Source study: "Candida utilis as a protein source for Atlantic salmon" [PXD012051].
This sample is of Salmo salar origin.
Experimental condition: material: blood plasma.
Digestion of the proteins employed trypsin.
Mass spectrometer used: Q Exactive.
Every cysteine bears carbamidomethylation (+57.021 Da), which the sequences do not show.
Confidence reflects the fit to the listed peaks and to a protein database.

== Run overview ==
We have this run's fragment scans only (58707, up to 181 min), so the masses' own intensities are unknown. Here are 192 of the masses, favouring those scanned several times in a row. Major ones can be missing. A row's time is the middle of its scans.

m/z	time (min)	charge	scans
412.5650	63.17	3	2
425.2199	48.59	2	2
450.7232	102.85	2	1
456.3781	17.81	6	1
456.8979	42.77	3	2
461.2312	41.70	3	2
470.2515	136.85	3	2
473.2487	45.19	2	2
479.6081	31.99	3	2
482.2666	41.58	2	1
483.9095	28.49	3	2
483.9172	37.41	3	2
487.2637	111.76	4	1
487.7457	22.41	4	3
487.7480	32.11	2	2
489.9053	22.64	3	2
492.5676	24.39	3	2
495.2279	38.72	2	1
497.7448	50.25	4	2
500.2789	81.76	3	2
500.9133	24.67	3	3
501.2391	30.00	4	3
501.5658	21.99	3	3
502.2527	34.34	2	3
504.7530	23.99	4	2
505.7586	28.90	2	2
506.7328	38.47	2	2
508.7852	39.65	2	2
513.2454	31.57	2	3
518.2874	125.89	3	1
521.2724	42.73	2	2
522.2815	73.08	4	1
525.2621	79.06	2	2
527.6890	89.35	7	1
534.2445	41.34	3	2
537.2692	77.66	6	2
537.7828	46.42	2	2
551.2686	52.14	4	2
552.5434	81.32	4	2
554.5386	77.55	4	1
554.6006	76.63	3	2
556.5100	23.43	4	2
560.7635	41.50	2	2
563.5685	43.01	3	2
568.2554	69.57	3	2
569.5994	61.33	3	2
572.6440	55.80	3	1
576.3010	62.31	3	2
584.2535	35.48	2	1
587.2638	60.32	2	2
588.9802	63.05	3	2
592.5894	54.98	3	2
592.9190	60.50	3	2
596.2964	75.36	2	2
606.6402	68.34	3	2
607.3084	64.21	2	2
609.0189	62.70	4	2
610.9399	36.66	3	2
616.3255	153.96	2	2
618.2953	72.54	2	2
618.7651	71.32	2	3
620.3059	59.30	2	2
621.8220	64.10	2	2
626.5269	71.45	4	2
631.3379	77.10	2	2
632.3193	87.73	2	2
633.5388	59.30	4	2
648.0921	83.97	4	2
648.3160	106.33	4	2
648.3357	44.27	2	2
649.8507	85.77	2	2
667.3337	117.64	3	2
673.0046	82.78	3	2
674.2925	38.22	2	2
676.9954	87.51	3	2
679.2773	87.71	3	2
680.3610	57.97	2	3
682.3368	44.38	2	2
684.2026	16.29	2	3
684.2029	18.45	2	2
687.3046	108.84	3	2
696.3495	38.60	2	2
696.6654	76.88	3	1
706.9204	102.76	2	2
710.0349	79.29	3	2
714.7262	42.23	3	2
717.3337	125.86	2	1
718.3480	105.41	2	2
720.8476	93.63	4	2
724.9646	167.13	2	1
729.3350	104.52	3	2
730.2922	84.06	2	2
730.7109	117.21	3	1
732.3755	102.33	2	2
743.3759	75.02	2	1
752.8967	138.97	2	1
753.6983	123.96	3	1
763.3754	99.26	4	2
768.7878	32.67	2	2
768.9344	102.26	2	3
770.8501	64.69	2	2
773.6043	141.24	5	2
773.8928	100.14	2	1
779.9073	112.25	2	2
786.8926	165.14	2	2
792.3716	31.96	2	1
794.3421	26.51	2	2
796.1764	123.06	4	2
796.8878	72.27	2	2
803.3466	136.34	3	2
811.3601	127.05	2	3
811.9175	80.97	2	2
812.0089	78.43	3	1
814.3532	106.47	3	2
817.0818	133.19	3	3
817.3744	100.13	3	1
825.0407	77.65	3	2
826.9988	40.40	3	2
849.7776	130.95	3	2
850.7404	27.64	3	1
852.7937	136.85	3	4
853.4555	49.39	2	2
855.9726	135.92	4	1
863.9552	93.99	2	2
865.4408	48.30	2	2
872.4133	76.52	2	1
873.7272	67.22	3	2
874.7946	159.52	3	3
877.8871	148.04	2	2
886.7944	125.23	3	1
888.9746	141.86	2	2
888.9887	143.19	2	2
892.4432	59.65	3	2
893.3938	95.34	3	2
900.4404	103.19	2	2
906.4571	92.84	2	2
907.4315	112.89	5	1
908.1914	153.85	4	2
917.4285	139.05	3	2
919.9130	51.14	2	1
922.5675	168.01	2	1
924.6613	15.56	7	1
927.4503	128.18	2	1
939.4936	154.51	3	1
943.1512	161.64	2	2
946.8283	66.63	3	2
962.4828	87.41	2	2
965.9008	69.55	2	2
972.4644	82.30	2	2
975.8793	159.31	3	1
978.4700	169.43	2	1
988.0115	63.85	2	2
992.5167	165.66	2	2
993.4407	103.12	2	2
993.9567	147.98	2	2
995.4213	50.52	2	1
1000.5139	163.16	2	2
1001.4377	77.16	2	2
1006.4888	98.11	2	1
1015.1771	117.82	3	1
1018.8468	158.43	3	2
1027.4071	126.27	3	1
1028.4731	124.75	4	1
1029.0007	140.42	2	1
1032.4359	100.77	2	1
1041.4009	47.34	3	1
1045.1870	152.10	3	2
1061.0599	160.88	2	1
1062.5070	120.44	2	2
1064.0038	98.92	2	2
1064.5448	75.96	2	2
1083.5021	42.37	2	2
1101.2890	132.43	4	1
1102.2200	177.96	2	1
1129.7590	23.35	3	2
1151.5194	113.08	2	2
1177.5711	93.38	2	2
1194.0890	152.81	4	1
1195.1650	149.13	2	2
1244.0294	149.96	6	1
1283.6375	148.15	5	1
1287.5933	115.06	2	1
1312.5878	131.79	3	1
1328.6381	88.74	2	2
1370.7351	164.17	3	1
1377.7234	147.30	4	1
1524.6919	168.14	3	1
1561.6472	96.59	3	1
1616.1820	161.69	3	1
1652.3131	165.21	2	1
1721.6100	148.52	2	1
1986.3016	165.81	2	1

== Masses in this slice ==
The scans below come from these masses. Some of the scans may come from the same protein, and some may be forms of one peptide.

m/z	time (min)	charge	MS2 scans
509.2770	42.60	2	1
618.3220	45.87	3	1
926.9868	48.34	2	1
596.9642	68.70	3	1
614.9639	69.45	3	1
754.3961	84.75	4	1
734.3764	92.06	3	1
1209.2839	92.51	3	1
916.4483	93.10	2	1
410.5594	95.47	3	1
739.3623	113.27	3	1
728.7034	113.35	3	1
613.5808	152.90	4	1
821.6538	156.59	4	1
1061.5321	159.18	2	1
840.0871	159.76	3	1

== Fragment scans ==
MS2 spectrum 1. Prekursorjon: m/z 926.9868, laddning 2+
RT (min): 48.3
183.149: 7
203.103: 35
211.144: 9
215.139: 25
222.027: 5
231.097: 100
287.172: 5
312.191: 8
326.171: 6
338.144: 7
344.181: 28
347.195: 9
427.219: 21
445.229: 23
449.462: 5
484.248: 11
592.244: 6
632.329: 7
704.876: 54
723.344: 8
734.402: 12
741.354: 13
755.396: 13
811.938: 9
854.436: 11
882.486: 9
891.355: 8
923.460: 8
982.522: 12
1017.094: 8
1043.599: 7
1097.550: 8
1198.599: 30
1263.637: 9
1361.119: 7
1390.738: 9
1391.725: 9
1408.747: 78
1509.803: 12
Annotation:
- y(3) +AEK, 347.195
- y(4) +H, 484.248
- y(6) +QE, 741.354
- y(7) +I, 854.436
- y(8) +K, 982.522
- y(9) +D, 1097.550
- y(10) +T, 1198.599
- y(12) +PL, 1408.747
- y(12)(2+), 704.876
- y(13) +T, 1509.803
- y(13)(2+), 755.396
- y(14)(2+) +I, 811.938
- b(2) +TE, 231.097
- b(3) +I, 344.181
- b(4) +T, 445.229
- y(6)-H2O, 723.344
- y(12)-H2O, 1390.738
- y(12)-NH3, 1391.725
- b(3)-H2O, 326.171
- b(4)-H2O, 427.219
- a(2), 203.103
- PL-CO internal, 183.149
- PL internal, 211.144
- IT internal, 215.139
- ITP internal, 312.191
- EHA internal, 338.144
Interpretation: TEITPLTDKIQEHAEK, probability 0.99
Protein: Type-4 ice-structuring protein LS-12 (AFP4, B9EPP5)

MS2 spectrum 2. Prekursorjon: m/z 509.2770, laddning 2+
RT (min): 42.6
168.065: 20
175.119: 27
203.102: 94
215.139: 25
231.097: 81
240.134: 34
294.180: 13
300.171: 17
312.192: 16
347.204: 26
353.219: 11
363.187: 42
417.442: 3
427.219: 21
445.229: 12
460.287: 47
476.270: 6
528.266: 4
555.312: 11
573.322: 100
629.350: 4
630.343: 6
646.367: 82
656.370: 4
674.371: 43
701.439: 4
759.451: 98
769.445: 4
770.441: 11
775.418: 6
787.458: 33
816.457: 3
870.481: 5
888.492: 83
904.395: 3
Relative to scan 1, this peptide measures about 835.42 Da lighter. Recurring here: scan 1's b(2) and b(4). Shifted by that mass: that scan's y(10) to 363.187 (y(3) here), y(12) to 573.322 (y(5) here), y(13) to 674.371 (y(6) here).
Annotation:
- y(3) +TDK, 363.187
- y(4) +L, 476.270
- y(5) +P, 573.322
- y(6) +T, 674.371
- y(7) +I, 787.458
- b(2) +TE, 231.097
- b(4) +IT, 445.229
- y(5)-H2O, 555.312
- y(7)-H2O, 769.445
- b(4)-H2O, 427.219
- a(2), 203.102
- IT internal, 215.139
- ITP-H2O internal, 294.180
- ITP internal, 312.192
Interpretation: TEITPLTDK, probability 0.99
Protein: Type-4 ice-structuring protein LS-12 (AFP4, B9EPP5)

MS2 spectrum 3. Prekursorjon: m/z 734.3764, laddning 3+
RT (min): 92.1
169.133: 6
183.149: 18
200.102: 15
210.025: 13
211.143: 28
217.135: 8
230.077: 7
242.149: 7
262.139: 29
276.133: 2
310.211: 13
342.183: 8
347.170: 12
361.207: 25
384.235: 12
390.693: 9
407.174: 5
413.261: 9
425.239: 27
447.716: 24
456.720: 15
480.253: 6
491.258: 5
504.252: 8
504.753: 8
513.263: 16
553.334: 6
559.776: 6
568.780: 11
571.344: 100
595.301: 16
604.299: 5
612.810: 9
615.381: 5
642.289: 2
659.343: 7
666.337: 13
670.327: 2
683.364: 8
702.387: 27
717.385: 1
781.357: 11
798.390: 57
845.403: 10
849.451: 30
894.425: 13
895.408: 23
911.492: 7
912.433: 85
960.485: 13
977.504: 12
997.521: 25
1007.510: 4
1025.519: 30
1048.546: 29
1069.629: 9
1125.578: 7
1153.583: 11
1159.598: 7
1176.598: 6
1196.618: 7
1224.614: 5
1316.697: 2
Annotation:
- y(2) +DK, 262.139
- y(3) +V, 361.207
- y(5) +PL, 571.344
- y(6) +M, 702.387
- y(7) +F, 849.451
- y(8) +Q, 977.504
- y(9) +A, 1048.546
- y(10) +Q, 1176.598
- b(3) +QVR, 384.235
- b(6) +PMA, 683.364
- b(6)(2+), 342.183
- b(7) +D, 798.390
- b(8) +N, 912.433
- b(8)(2+), 456.720
- b(9) +L, 1025.519
- b(9)(2+), 513.263
- b(10) +Q, 1153.583
- b(11) +A, 1224.614
- b(11)(2+), 612.810
- y(5)-H2O, 553.334
- y(8)-NH3, 960.485
- y(8)-H2O(2+), 480.253
- b(5)-NH3, 595.301
- b(6)-NH3, 666.337
- b(7)-NH3, 781.357
- b(7)-H2O(2+), 390.693
- b(8)-H2O, 894.425
- b(8)-NH3, 895.408
- b(8)-H2O(2+), 447.716
- b(9)-H2O, 1007.510
- b(9)-H2O(2+), 504.252
- b(9)-NH3(2+), 504.753
- b(10)-NH3(2+), 568.780
- b(11)-NH3(2+), 604.299
- a(9), 997.521
- a(10), 1125.578
- a(11), 1196.618
- PL-CO internal, 183.149
- QA internal, 200.102
- PL internal, 211.143
- DN internal, 230.077
- LQ internal, 242.149
- QF internal, 276.133
- PLV internal, 310.211
- AQF internal, 347.170
- QFM internal, 407.174
- PLVD internal, 425.239
- PMADNL internal, 642.289
Interpretation: QVRPMADNLQAQFMPLVDK, probability 0.99
Protein: Type-4 ice-structuring protein LS-12 (AFP4, B9EPP5)

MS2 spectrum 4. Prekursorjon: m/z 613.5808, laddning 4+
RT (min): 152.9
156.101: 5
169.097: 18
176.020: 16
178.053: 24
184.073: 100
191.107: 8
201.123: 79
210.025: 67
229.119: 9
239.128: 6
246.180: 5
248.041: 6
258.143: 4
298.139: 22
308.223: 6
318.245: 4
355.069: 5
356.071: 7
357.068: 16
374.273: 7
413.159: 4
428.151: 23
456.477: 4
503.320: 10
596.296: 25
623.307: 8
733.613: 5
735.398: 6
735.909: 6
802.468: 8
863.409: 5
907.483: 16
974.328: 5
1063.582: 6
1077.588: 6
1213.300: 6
Annotation:
- y(2) +VK, 246.180
- y(3) +K, 374.273
- y(4) +E, 503.320
- y(7) +DAI, 802.468
- y(9) +FQ, 1077.588
- y(12)(2+) +TKY, 735.398
- y(18)(2+), 1063.582
- b(2) +DI, 229.119
- a(2), 201.123
- PAE internal, 298.139
Interpretation: DIPAEIETLTKYFQDAIEKVK, probability 0.90
Protein: Type-4 ice-structuring protein LS-12 (AFP4, B9EPP5)

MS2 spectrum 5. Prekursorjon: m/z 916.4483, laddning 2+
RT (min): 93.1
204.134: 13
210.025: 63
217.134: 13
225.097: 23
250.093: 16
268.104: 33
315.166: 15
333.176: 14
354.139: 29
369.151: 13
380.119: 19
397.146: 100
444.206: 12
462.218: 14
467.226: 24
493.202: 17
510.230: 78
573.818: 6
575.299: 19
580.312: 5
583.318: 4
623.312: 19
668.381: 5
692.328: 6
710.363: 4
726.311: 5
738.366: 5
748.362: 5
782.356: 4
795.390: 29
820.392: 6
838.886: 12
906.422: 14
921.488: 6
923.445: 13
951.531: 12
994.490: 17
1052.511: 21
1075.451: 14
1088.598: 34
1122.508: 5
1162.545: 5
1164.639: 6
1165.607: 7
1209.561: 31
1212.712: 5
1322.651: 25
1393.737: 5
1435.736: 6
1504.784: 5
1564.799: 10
Annotation:
- y(2) +GK, 204.134
- y(3) +E, 333.176
- y(4) +E, 462.218
- y(5) +L, 575.299
- y(6) +Y, 738.366
- y(7) +G, 795.390
- y(8) +Q, 923.445
- y(9) +A, 994.490
- y(11) +SQ, 1209.561
- y(12) +I, 1322.651
- y(13) +L, 1435.736
- y(14) +E, 1564.799
- b(2) +(carb)-SH, 268.104
- b(3) +E, 397.146
- b(4) +L, 510.230
- b(5) +I, 623.312
- y(3)-H2O, 315.166
- y(4)-H2O, 444.206
- y(8)-NH3, 906.422
- b(2)-H2O, 250.093
- b(6)-H2O, 692.328
- b(7)-H2O, 820.392
- a(3), 369.151
Interpretation: (carb)-SHELISQAQGYLEEGK, probability 0.90
Protein: Type-4 ice-structuring protein LS-12 (AFP4, B9EPP5)

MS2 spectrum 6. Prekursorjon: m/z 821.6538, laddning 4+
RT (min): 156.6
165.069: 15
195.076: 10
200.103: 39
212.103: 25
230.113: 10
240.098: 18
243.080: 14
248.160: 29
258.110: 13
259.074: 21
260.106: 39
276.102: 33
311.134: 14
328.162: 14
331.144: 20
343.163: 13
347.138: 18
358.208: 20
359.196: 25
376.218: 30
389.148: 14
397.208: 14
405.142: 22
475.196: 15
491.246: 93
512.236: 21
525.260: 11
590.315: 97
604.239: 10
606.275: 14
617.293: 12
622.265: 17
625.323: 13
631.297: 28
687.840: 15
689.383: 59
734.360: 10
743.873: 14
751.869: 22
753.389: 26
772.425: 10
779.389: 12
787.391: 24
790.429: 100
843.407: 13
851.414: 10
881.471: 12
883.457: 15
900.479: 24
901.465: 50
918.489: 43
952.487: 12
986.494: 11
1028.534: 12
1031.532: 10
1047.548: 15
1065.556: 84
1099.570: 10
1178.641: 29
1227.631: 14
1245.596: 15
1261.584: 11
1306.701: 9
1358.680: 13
Annotation:
- y(2) +TK, 248.160
- y(3) +Q, 376.218
- y(4) +D, 491.246
- y(5) +V, 590.315
- y(6) +V, 689.383
- y(7) +T, 790.429
- y(8) +Q, 918.489
- y(9) +F, 1065.556
- y(10) +L, 1178.641
- y(11) +Q, 1306.701
- b(2) +M(ox)Q, 276.102
- b(3) +A, 347.138
- b(4) +Q, 475.196
- b(5) +F, 622.265
- b(9), 1031.532
- b(11) +DD, 1261.584
- b(11)(2+), 631.297
- b(12)(2+) +L, 687.840
- b(13)(2+) +Q, 751.869
- b(14)(2+) +A, 787.391
- b(15)(2+) +Q, 851.414
- y(3)-H2O, 358.208
- y(3)-NH3, 359.196
- y(7)-H2O, 772.425
- y(8)-H2O, 900.479
- y(8)-NH3, 901.465
- y(9)-H2O, 1047.548
- b(2)-CH4SO, 212.103
- b(2)-NH3, 259.074
- QA internal, 200.103
- QT internal, 230.113
- EQ-H2O internal, 240.098
- EQ internal, 258.110
- QAQ internal, 328.162
- VDQ internal, 343.163
- PLAD internal, 397.208
- QM(ox)E internal, 405.142
- PLADD internal, 512.236
- PLADDL internal, 625.323
Interpretation: M(ox)QAQFKPLADDLQAQM(ox)EQLFQTVVDQTK, probability 0.99
Protein: Type-4 ice-structuring protein LS-12 (AFP4, B9EPP5)

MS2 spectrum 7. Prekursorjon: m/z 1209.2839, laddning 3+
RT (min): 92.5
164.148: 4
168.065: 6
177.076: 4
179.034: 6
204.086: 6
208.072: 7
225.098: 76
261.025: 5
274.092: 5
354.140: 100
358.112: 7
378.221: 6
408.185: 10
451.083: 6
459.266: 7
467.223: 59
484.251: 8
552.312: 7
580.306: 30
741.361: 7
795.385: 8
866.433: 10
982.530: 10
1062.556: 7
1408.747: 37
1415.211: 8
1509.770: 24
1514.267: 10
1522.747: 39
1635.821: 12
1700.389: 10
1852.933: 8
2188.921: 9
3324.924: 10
Annotation:
- y(4), 484.251
- y(6) +QE, 741.361
- y(8) +KI, 982.530
- y(12), 1408.747
- y(13) +T, 1509.770
- y(16) +TEI, 1852.933
- b(2) +SH, 225.098
- b(3) +E, 354.140
- b(4) +L, 467.223
- b(5) +I, 580.306
- b(7) +SQ, 795.385
- b(8) +A, 866.433
- a(5), 552.312
Interpretation: SHELISQAQGYLEEGKTEITPLTDKIQEHAEK picked at isotope +3, probability 0.55; alternatively SHELISQAQ(deam)GYLEEGKTEITPLTDKIQEHAEK picked at isotope +2, probability 0.35
Protein: Type-4 ice-structuring protein LS-12 (AFP4, B9EPP5)

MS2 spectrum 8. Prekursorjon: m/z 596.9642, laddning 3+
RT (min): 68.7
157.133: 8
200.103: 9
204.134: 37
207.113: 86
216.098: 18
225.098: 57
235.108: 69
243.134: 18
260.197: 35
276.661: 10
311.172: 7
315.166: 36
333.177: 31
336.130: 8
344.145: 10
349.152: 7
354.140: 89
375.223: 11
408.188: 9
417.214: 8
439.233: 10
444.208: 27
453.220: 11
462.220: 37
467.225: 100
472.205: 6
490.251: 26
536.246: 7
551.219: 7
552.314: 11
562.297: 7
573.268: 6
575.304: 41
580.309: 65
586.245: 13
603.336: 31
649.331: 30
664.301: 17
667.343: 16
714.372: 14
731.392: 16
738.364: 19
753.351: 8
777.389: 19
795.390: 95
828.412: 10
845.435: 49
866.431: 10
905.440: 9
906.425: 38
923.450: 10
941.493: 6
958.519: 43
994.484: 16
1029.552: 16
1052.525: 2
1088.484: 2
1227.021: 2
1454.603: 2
Compared with scan 5, this peptide measures about 43.01 Da lighter. Recurring here: scan 5's y(2), y(3), y(4), y(5), y(6) and y(8). Shifted by that mass: that scan's b(2) to 225.098, b(3) to 354.140, b(4) to 467.225, b(5) to 580.309.
Annotation:
- y(2) +GK, 204.134
- y(3) +E, 333.177
- y(4) +E, 462.220
- y(5) +L, 575.304
- y(6) +Y, 738.364
- y(8) +QG, 923.450
- b(2) +SH, 225.098
- b(3) +E, 354.140
- b(4) +L, 467.225
- b(5) +I, 580.309
- b(6) +S, 667.343
- b(8) +QA, 866.431
- y(3)-H2O, 315.166
- y(4)-H2O, 444.208
- y(8)-H2O, 905.440
- y(8)-NH3, 906.425
- y(8)-H2O(2+), 453.220
- b(3)-H2O, 336.130
- b(5)-H2O, 562.297
- b(6)-H2O, 649.331
- b(7)-H2O, 777.389
- a(4), 439.233
- a(5), 552.314
- QA internal, 200.103
- SQ internal, 216.098
- EL internal, 243.134
- QGY internal, 349.152
Interpretation: SHELISQAQGYLEEGK, probability 0.99
Protein: Type-4 ice-structuring protein LS-12 (AFP4, B9EPP5)
Apparently also in the isolation window: YALNQIDDIK [z=2] - b(2) 235.108, y(2) 260.197, y(3) 375.223, y(4) 490.251, y(5) 603.336, y(6) 731.392, y(7) 845.435, y(8) 958.519, y(9) 1029.552

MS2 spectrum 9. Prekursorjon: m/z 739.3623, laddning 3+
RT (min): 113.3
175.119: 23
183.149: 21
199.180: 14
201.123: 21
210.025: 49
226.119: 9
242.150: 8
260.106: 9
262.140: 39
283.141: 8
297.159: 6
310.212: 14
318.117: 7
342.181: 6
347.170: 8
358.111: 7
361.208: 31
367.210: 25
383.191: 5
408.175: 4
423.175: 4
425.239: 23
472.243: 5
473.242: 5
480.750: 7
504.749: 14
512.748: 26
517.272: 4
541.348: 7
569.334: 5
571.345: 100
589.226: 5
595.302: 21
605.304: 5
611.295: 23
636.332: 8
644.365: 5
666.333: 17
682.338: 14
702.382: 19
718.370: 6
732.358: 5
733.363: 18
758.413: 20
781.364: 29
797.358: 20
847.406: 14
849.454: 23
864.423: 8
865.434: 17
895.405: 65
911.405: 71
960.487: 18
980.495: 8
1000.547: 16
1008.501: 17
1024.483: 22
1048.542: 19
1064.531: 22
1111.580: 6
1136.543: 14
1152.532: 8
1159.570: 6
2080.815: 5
Relative to scan 3, the neutral mass is about 14.96 Da heavier. Recurring here: that scan's y(2), y(3) and y(5).
Annotation:
- y(2) +DK, 262.140
- y(3) +V, 361.208
- y(5) +PL, 571.345
- y(6) +M(ox), 718.370
- y(7) +F, 865.434
- y(9) +AQ, 1064.531
- b(3) +(pyro)-QVR, 367.210
- b(5) +PM(ox), 611.295
- b(6) +A, 682.338
- b(7) +D, 797.358
- b(8) +N, 911.405
- b(9) +L, 1024.483
- b(9)(2+), 512.748
- b(10) +Q, 1152.532
- y(9)-CH4SO, 1000.547
- b(8)-CH4SO, 847.406
- b(9)-CH4SO, 960.487
- precursor-H2O(3+), 733.363
- LQ internal, 242.150
- PLV internal, 310.212
- AQF internal, 347.170
- PLVD internal, 425.239
Interpretation: (pyro)-QVRPM(ox)ADNLQAQFM(ox)PLVDK, probability 0.90
Protein: Type-4 ice-structuring protein LS-12 (AFP4, B9EPP5)

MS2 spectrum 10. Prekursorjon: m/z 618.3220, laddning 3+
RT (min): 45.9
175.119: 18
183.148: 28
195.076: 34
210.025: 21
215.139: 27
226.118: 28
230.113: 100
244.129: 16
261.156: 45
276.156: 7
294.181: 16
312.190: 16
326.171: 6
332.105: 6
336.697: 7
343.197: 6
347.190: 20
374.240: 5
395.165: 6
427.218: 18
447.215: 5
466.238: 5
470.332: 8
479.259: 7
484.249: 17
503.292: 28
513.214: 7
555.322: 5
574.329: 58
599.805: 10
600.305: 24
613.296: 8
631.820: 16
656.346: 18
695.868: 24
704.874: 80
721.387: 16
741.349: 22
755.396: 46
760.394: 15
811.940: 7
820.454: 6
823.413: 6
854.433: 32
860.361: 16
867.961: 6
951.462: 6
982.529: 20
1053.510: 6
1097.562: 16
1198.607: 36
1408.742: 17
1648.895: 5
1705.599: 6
The same neutral mass as scan 1, in a different charge state, but 2 min earlier. The peaks in common include that scan's y(7), y(8), y(9), y(10), y(12), y(12)(2+), y(13)(2+) and y(14)(2+).
Annotation:
- y(2) +EK, 276.156
- y(3) +A, 347.190
- y(4) +H, 484.249
- y(5) +E, 613.296
- y(6) +Q, 741.349
- y(7) +I, 854.433
- y(8) +K, 982.529
- y(9) +D, 1097.562
- y(10) +T, 1198.607
- y(10)(2+), 599.805
- y(11)(2+) +L, 656.346
- y(12) +P, 1408.742
- y(12)(2+), 704.874
- y(13)(2+) +T, 755.396
- y(14)(2+) +I, 811.940
- y(4)-H2O, 466.238
- y(12)-H2O(2+), 695.868
- b(3)-H2O, 326.171
- b(4)-H2O, 427.218
- IT internal, 215.139
- DK internal, 244.129
- ITP-H2O internal, 294.181
- ITP internal, 312.190
- QEH internal, 395.165
Interpretation: TEITPLTDKIQEHAEK, probability 0.90
Protein: Type-4 ice-structuring protein LS-12 (AFP4, B9EPP5)

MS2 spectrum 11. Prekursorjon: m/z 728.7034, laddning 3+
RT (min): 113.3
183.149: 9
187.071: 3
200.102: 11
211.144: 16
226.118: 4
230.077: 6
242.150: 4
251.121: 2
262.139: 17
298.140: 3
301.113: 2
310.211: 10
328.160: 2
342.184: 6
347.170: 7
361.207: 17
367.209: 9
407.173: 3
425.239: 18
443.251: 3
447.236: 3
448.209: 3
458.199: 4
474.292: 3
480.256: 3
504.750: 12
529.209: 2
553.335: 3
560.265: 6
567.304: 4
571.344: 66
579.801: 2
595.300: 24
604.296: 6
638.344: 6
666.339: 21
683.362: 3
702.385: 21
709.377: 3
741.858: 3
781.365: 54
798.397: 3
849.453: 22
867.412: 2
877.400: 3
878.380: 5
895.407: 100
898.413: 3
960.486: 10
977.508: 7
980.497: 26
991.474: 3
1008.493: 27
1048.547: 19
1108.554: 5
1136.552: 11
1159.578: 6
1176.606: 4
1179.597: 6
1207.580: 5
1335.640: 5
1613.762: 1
Compared with scan 3, the neutral mass is about 17.02 Da lighter. Recurring here: scan 3's y(2), y(3), y(5), y(6), y(7), y(8), y(9) and y(10). Shifted by that mass, divided by the ion's charge: that scan's b(3) to 367.209, b(6) to 666.339, b(7) to 781.365, b(8) to 895.407, b(8)(2+) to 448.209.
Annotation:
- y(2) +DK, 262.139
- y(3) +V, 361.207
- y(4) +L, 474.292
- y(5) +P, 571.344
- y(6) +M, 702.385
- y(7) +F, 849.453
- y(8) +Q, 977.508
- y(9) +A, 1048.547
- y(10) +Q, 1176.606
- b(3) +(pyro)-QVR, 367.209
- b(5) +PM, 595.300
- b(6) +A, 666.339
- b(7) +D, 781.365
- b(8) +N, 895.407
- b(8)(2+), 448.209
- b(9) +L, 1008.493
- b(9)(2+), 504.750
- b(10) +Q, 1136.552
- b(11) +A, 1207.580
- b(11)(2+), 604.296
- b(12) +Q, 1335.640
- b(13)(2+) +F, 741.858
- b(14) +M, 1613.762
- y(5)-H2O, 553.335
- y(8)-NH3, 960.486
- y(8)-H2O(2+), 480.256
- y(10)-NH3, 1159.578
- y(10)-H2O(2+), 579.801
- b(4)-NH3, 447.236
- b(8)-H2O, 877.400
- b(8)-NH3, 878.380
- b(9)-NH3, 991.474
- b(10)-NH3(2+), 560.265
- a(5), 567.304
- a(6), 638.344
- a(8), 867.412
- a(9), 980.497
- a(10), 1108.554
- a(11), 1179.597
- PL-CO internal, 183.149
- AD internal, 187.071
- QA internal, 200.102
- PL internal, 211.144
- DN internal, 230.077
- LQ internal, 242.150
- ADN internal, 301.113
- PLV internal, 310.211
- QAQ internal, 328.160
- MPL internal, 342.184
- AQF internal, 347.170
- QFM internal, 407.173
- PLVD internal, 425.239
- PMADN internal, 529.209
Interpretation: (pyro)-QVRPMADNLQAQFMPLVDK, probability 0.99
Protein: Type-4 ice-structuring protein LS-12 (AFP4, B9EPP5)

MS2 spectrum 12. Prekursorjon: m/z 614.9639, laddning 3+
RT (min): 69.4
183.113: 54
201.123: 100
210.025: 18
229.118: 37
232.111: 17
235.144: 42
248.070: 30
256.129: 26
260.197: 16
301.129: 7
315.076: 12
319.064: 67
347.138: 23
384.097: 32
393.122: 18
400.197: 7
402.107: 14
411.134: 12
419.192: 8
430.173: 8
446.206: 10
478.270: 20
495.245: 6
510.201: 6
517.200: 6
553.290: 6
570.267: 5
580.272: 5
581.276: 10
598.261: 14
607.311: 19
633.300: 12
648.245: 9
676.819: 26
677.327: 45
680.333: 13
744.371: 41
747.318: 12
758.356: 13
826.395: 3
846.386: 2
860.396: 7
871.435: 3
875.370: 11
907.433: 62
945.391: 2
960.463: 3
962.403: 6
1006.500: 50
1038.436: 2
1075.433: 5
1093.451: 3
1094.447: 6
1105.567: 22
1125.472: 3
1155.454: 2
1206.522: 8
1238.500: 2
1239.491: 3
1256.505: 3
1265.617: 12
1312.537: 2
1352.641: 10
Annotation: -
Interpretation: no confident match

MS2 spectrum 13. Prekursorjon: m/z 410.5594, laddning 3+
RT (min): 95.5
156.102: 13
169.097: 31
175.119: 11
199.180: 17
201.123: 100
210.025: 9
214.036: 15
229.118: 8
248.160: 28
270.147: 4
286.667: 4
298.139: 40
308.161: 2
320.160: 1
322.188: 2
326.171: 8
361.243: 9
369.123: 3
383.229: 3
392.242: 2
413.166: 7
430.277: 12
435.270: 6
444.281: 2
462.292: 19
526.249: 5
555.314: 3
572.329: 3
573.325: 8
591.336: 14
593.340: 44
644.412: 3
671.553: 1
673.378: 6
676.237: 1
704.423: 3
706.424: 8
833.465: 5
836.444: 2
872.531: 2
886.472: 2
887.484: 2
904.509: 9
Annotation:
- y(2) +TK, 248.160
- y(3) +L, 361.243
- y(4) +T, 462.292
- y(5) +E, 591.336
- y(6) +I, 704.423
- y(7) +E, 833.465
- y(8) +A, 904.509
- b(2) +DI, 229.118
- b(3) +P, 326.171
- b(5) +AE, 526.249
- y(4)-H2O, 444.281
- y(5)-H2O, 573.325
- y(8)-NH3, 887.484
- b(3)-H2O, 308.161
- a(2), 201.123
- PA internal, 169.097
- PAE internal, 298.139
Interpretation: DIPAEIETLTK, probability 0.99
Protein: Type-4 ice-structuring protein LS-12 (AFP4, B9EPP5)

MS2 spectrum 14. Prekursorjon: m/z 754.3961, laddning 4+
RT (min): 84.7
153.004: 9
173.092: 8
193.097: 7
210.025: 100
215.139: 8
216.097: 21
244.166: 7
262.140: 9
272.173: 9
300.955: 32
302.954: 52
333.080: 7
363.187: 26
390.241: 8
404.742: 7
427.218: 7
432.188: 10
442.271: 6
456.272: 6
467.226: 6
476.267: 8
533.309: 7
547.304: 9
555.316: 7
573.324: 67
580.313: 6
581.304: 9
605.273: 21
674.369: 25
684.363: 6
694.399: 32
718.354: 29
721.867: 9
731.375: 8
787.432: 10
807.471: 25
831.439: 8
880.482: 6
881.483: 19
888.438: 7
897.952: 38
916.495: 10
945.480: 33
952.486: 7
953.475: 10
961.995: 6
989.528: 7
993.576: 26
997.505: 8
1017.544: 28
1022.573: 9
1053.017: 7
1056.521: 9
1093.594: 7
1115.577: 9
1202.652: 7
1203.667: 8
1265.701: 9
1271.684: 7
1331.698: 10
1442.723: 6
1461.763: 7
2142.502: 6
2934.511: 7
Relative to scan 2, the neutral mass is about 1997.02 Da heavier. Shared peaks include scan 2's y(3), y(4), y(5) and y(6).
Annotation:
- y(2) +DK, 262.140
- y(3) +T, 363.187
- y(4) +L, 476.267
- y(5) +P, 573.324
- y(6) +T, 674.369
- y(8) +EI, 916.495
- y(9) +T, 1017.544
- y(11) +GK, 1202.652
- y(12) +E, 1331.698
- b(5), 581.304
- b(7) +LI, 807.471
- b(9) +SQ, 1022.573
- b(10) +A, 1093.594
- b(10)(2+), 547.304
- y(3)-H2O(2+), 173.092
- y(5)-H2O, 555.316
- y(13)-H2O, 1442.723
- y(13)-H2O(2+), 721.867
- y(17)-H2O(2+), 952.486
- b(16)-H2O(2+), 897.952
- PLTD internal, 427.218
- SHEL internal, 467.226
Interpretation: VKSHELISQAQGYLEEGKTEITPLTDK, probability 0.99
Protein: Type-4 ice-structuring protein LS-12 (AFP4, B9EPP5)

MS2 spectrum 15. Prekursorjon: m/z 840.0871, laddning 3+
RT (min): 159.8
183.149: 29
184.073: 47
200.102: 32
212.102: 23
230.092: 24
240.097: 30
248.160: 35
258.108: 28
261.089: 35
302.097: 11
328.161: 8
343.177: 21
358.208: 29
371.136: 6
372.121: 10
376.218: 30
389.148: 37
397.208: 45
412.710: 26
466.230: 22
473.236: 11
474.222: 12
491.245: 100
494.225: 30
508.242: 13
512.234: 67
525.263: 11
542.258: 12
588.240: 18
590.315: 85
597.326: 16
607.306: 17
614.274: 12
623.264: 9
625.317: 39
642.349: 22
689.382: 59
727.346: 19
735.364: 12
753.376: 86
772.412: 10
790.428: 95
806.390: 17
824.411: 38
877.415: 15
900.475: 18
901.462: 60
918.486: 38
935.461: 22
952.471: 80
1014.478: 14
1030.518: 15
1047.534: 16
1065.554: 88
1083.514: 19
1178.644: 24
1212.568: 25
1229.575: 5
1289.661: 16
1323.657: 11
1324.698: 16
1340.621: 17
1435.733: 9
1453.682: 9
Relative to scan 6, this peptide measures about 765.35 Da lighter. Shared peaks include that scan's y(3), y(4), y(5), y(6), y(7), y(8), y(9) and y(10).
Annotation:
- y(2) +TK, 248.160
- y(3) +Q, 376.218
- y(4) +D, 491.245
- y(5) +V, 590.315
- y(6) +V, 689.382
- y(7) +T, 790.428
- y(8) +Q, 918.486
- y(9) +F, 1065.554
- y(10) +L, 1178.644
- y(12) +EQ, 1435.733
- b(4), 397.208
- b(5) +D, 512.234
- b(6) +L, 625.317
- b(7) +Q, 753.376
- b(8) +A, 824.411
- b(9) +Q, 952.471
- b(10) +M, 1083.514
- b(12) +EQ, 1340.621
- y(3)-H2O, 358.208
- y(4)-H2O, 473.236
- y(4)-NH3, 474.222
- y(7)-H2O, 772.412
- y(8)-H2O, 900.475
- y(8)-NH3, 901.462
- y(11)-NH3, 1289.661
- b(5)-H2O, 494.225
- b(6)-H2O, 607.306
- b(7)-H2O, 735.364
- a(2), 183.149
- a(6), 597.326
- QA internal, 200.102
- EQ-H2O internal, 240.097
- EQ internal, 258.108
- ME internal, 261.089
- ADD internal, 302.097
- QAQ internal, 328.161
- QME-H2O internal, 371.136
- QME internal, 389.148
Interpretation: PLADDLQAQMEQLFQTVVDQTK, probability 0.99
Protein: Type-4 ice-structuring protein LS-12 (AFP4, B9EPP5)

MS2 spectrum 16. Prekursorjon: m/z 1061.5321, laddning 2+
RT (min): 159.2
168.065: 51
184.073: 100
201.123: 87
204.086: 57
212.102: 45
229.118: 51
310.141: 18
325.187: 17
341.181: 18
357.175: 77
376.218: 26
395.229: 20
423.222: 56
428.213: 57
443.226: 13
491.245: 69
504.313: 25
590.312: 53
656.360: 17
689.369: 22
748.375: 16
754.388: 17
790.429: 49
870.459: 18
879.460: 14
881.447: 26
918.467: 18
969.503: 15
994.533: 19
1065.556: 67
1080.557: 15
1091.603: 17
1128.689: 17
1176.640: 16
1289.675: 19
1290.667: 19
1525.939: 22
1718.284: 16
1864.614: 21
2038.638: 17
Against scan 15, this peptide measures about 396.19 Da lighter. Recurring here: that scan's y(3), y(4), y(5), y(7) and y(9). Shifted by that mass: that scan's b(8) to 428.213 (b(4) here).
Annotation:
- y(3) +QTK, 376.218
- y(4) +D, 491.245
- y(5) +V, 590.312
- y(7) +TV, 790.429
- y(9) +FQ, 1065.556
- b(2) +DL, 229.118
- b(3) +Q, 357.175
- b(4) +A, 428.213
- y(11)-NH3, 1289.675
- a(2), 201.123
Interpretation: DLQAQMEQLFQTVVDQTK, probability 0.90
Protein: Type-4 ice-structuring protein LS-12 (AFP4, B9EPP5)

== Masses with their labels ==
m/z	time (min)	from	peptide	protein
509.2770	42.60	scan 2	TEITPLTDK	AFP4
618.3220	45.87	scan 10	TEITPLTDKIQEHAEK	AFP4
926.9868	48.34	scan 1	TEITPLTDKIQEHAEK	AFP4
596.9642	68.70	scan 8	SHELISQAQGYLEEGK	AFP4
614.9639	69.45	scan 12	no label	-
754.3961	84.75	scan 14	VKSHELISQAQGYLEEGKTEITPLTDK	AFP4
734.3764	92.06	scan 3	QVRPMADNLQAQFMPLVDK	AFP4
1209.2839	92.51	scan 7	SHELISQAQGYLEEGKTEITPLTDKIQEHAEK picked at isotope +3 (uncertain)	AFP4
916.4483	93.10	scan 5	(carb)-SHELISQAQGYLEEGK	AFP4
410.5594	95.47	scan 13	DIPAEIETLTK	AFP4
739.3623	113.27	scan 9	(pyro)-QVRPM(ox)ADNLQAQFM(ox)PLVDK	AFP4
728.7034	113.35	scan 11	(pyro)-QVRPMADNLQAQFMPLVDK	AFP4
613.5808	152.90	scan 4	DIPAEIETLTKYFQDAIEKVK	AFP4
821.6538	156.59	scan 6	M(ox)QAQFKPLADDLQAQM(ox)EQLFQTVVDQTK	AFP4
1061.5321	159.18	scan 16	DLQAQMEQLFQTVVDQTK	AFP4
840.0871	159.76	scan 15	PLADDLQAQMEQLFQTVVDQTK	AFP4

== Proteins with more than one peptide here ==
- Scans 1, 2, 3, 4, 5, 6, 7, 8, 9, 10, 11, 13, 14, 15 and 16: 11 peptides of Type-4 ice-structuring protein LS-12 (AFP4, B9EPP5). These scans cover residues 26-78 and 93-139 of its 145 residues.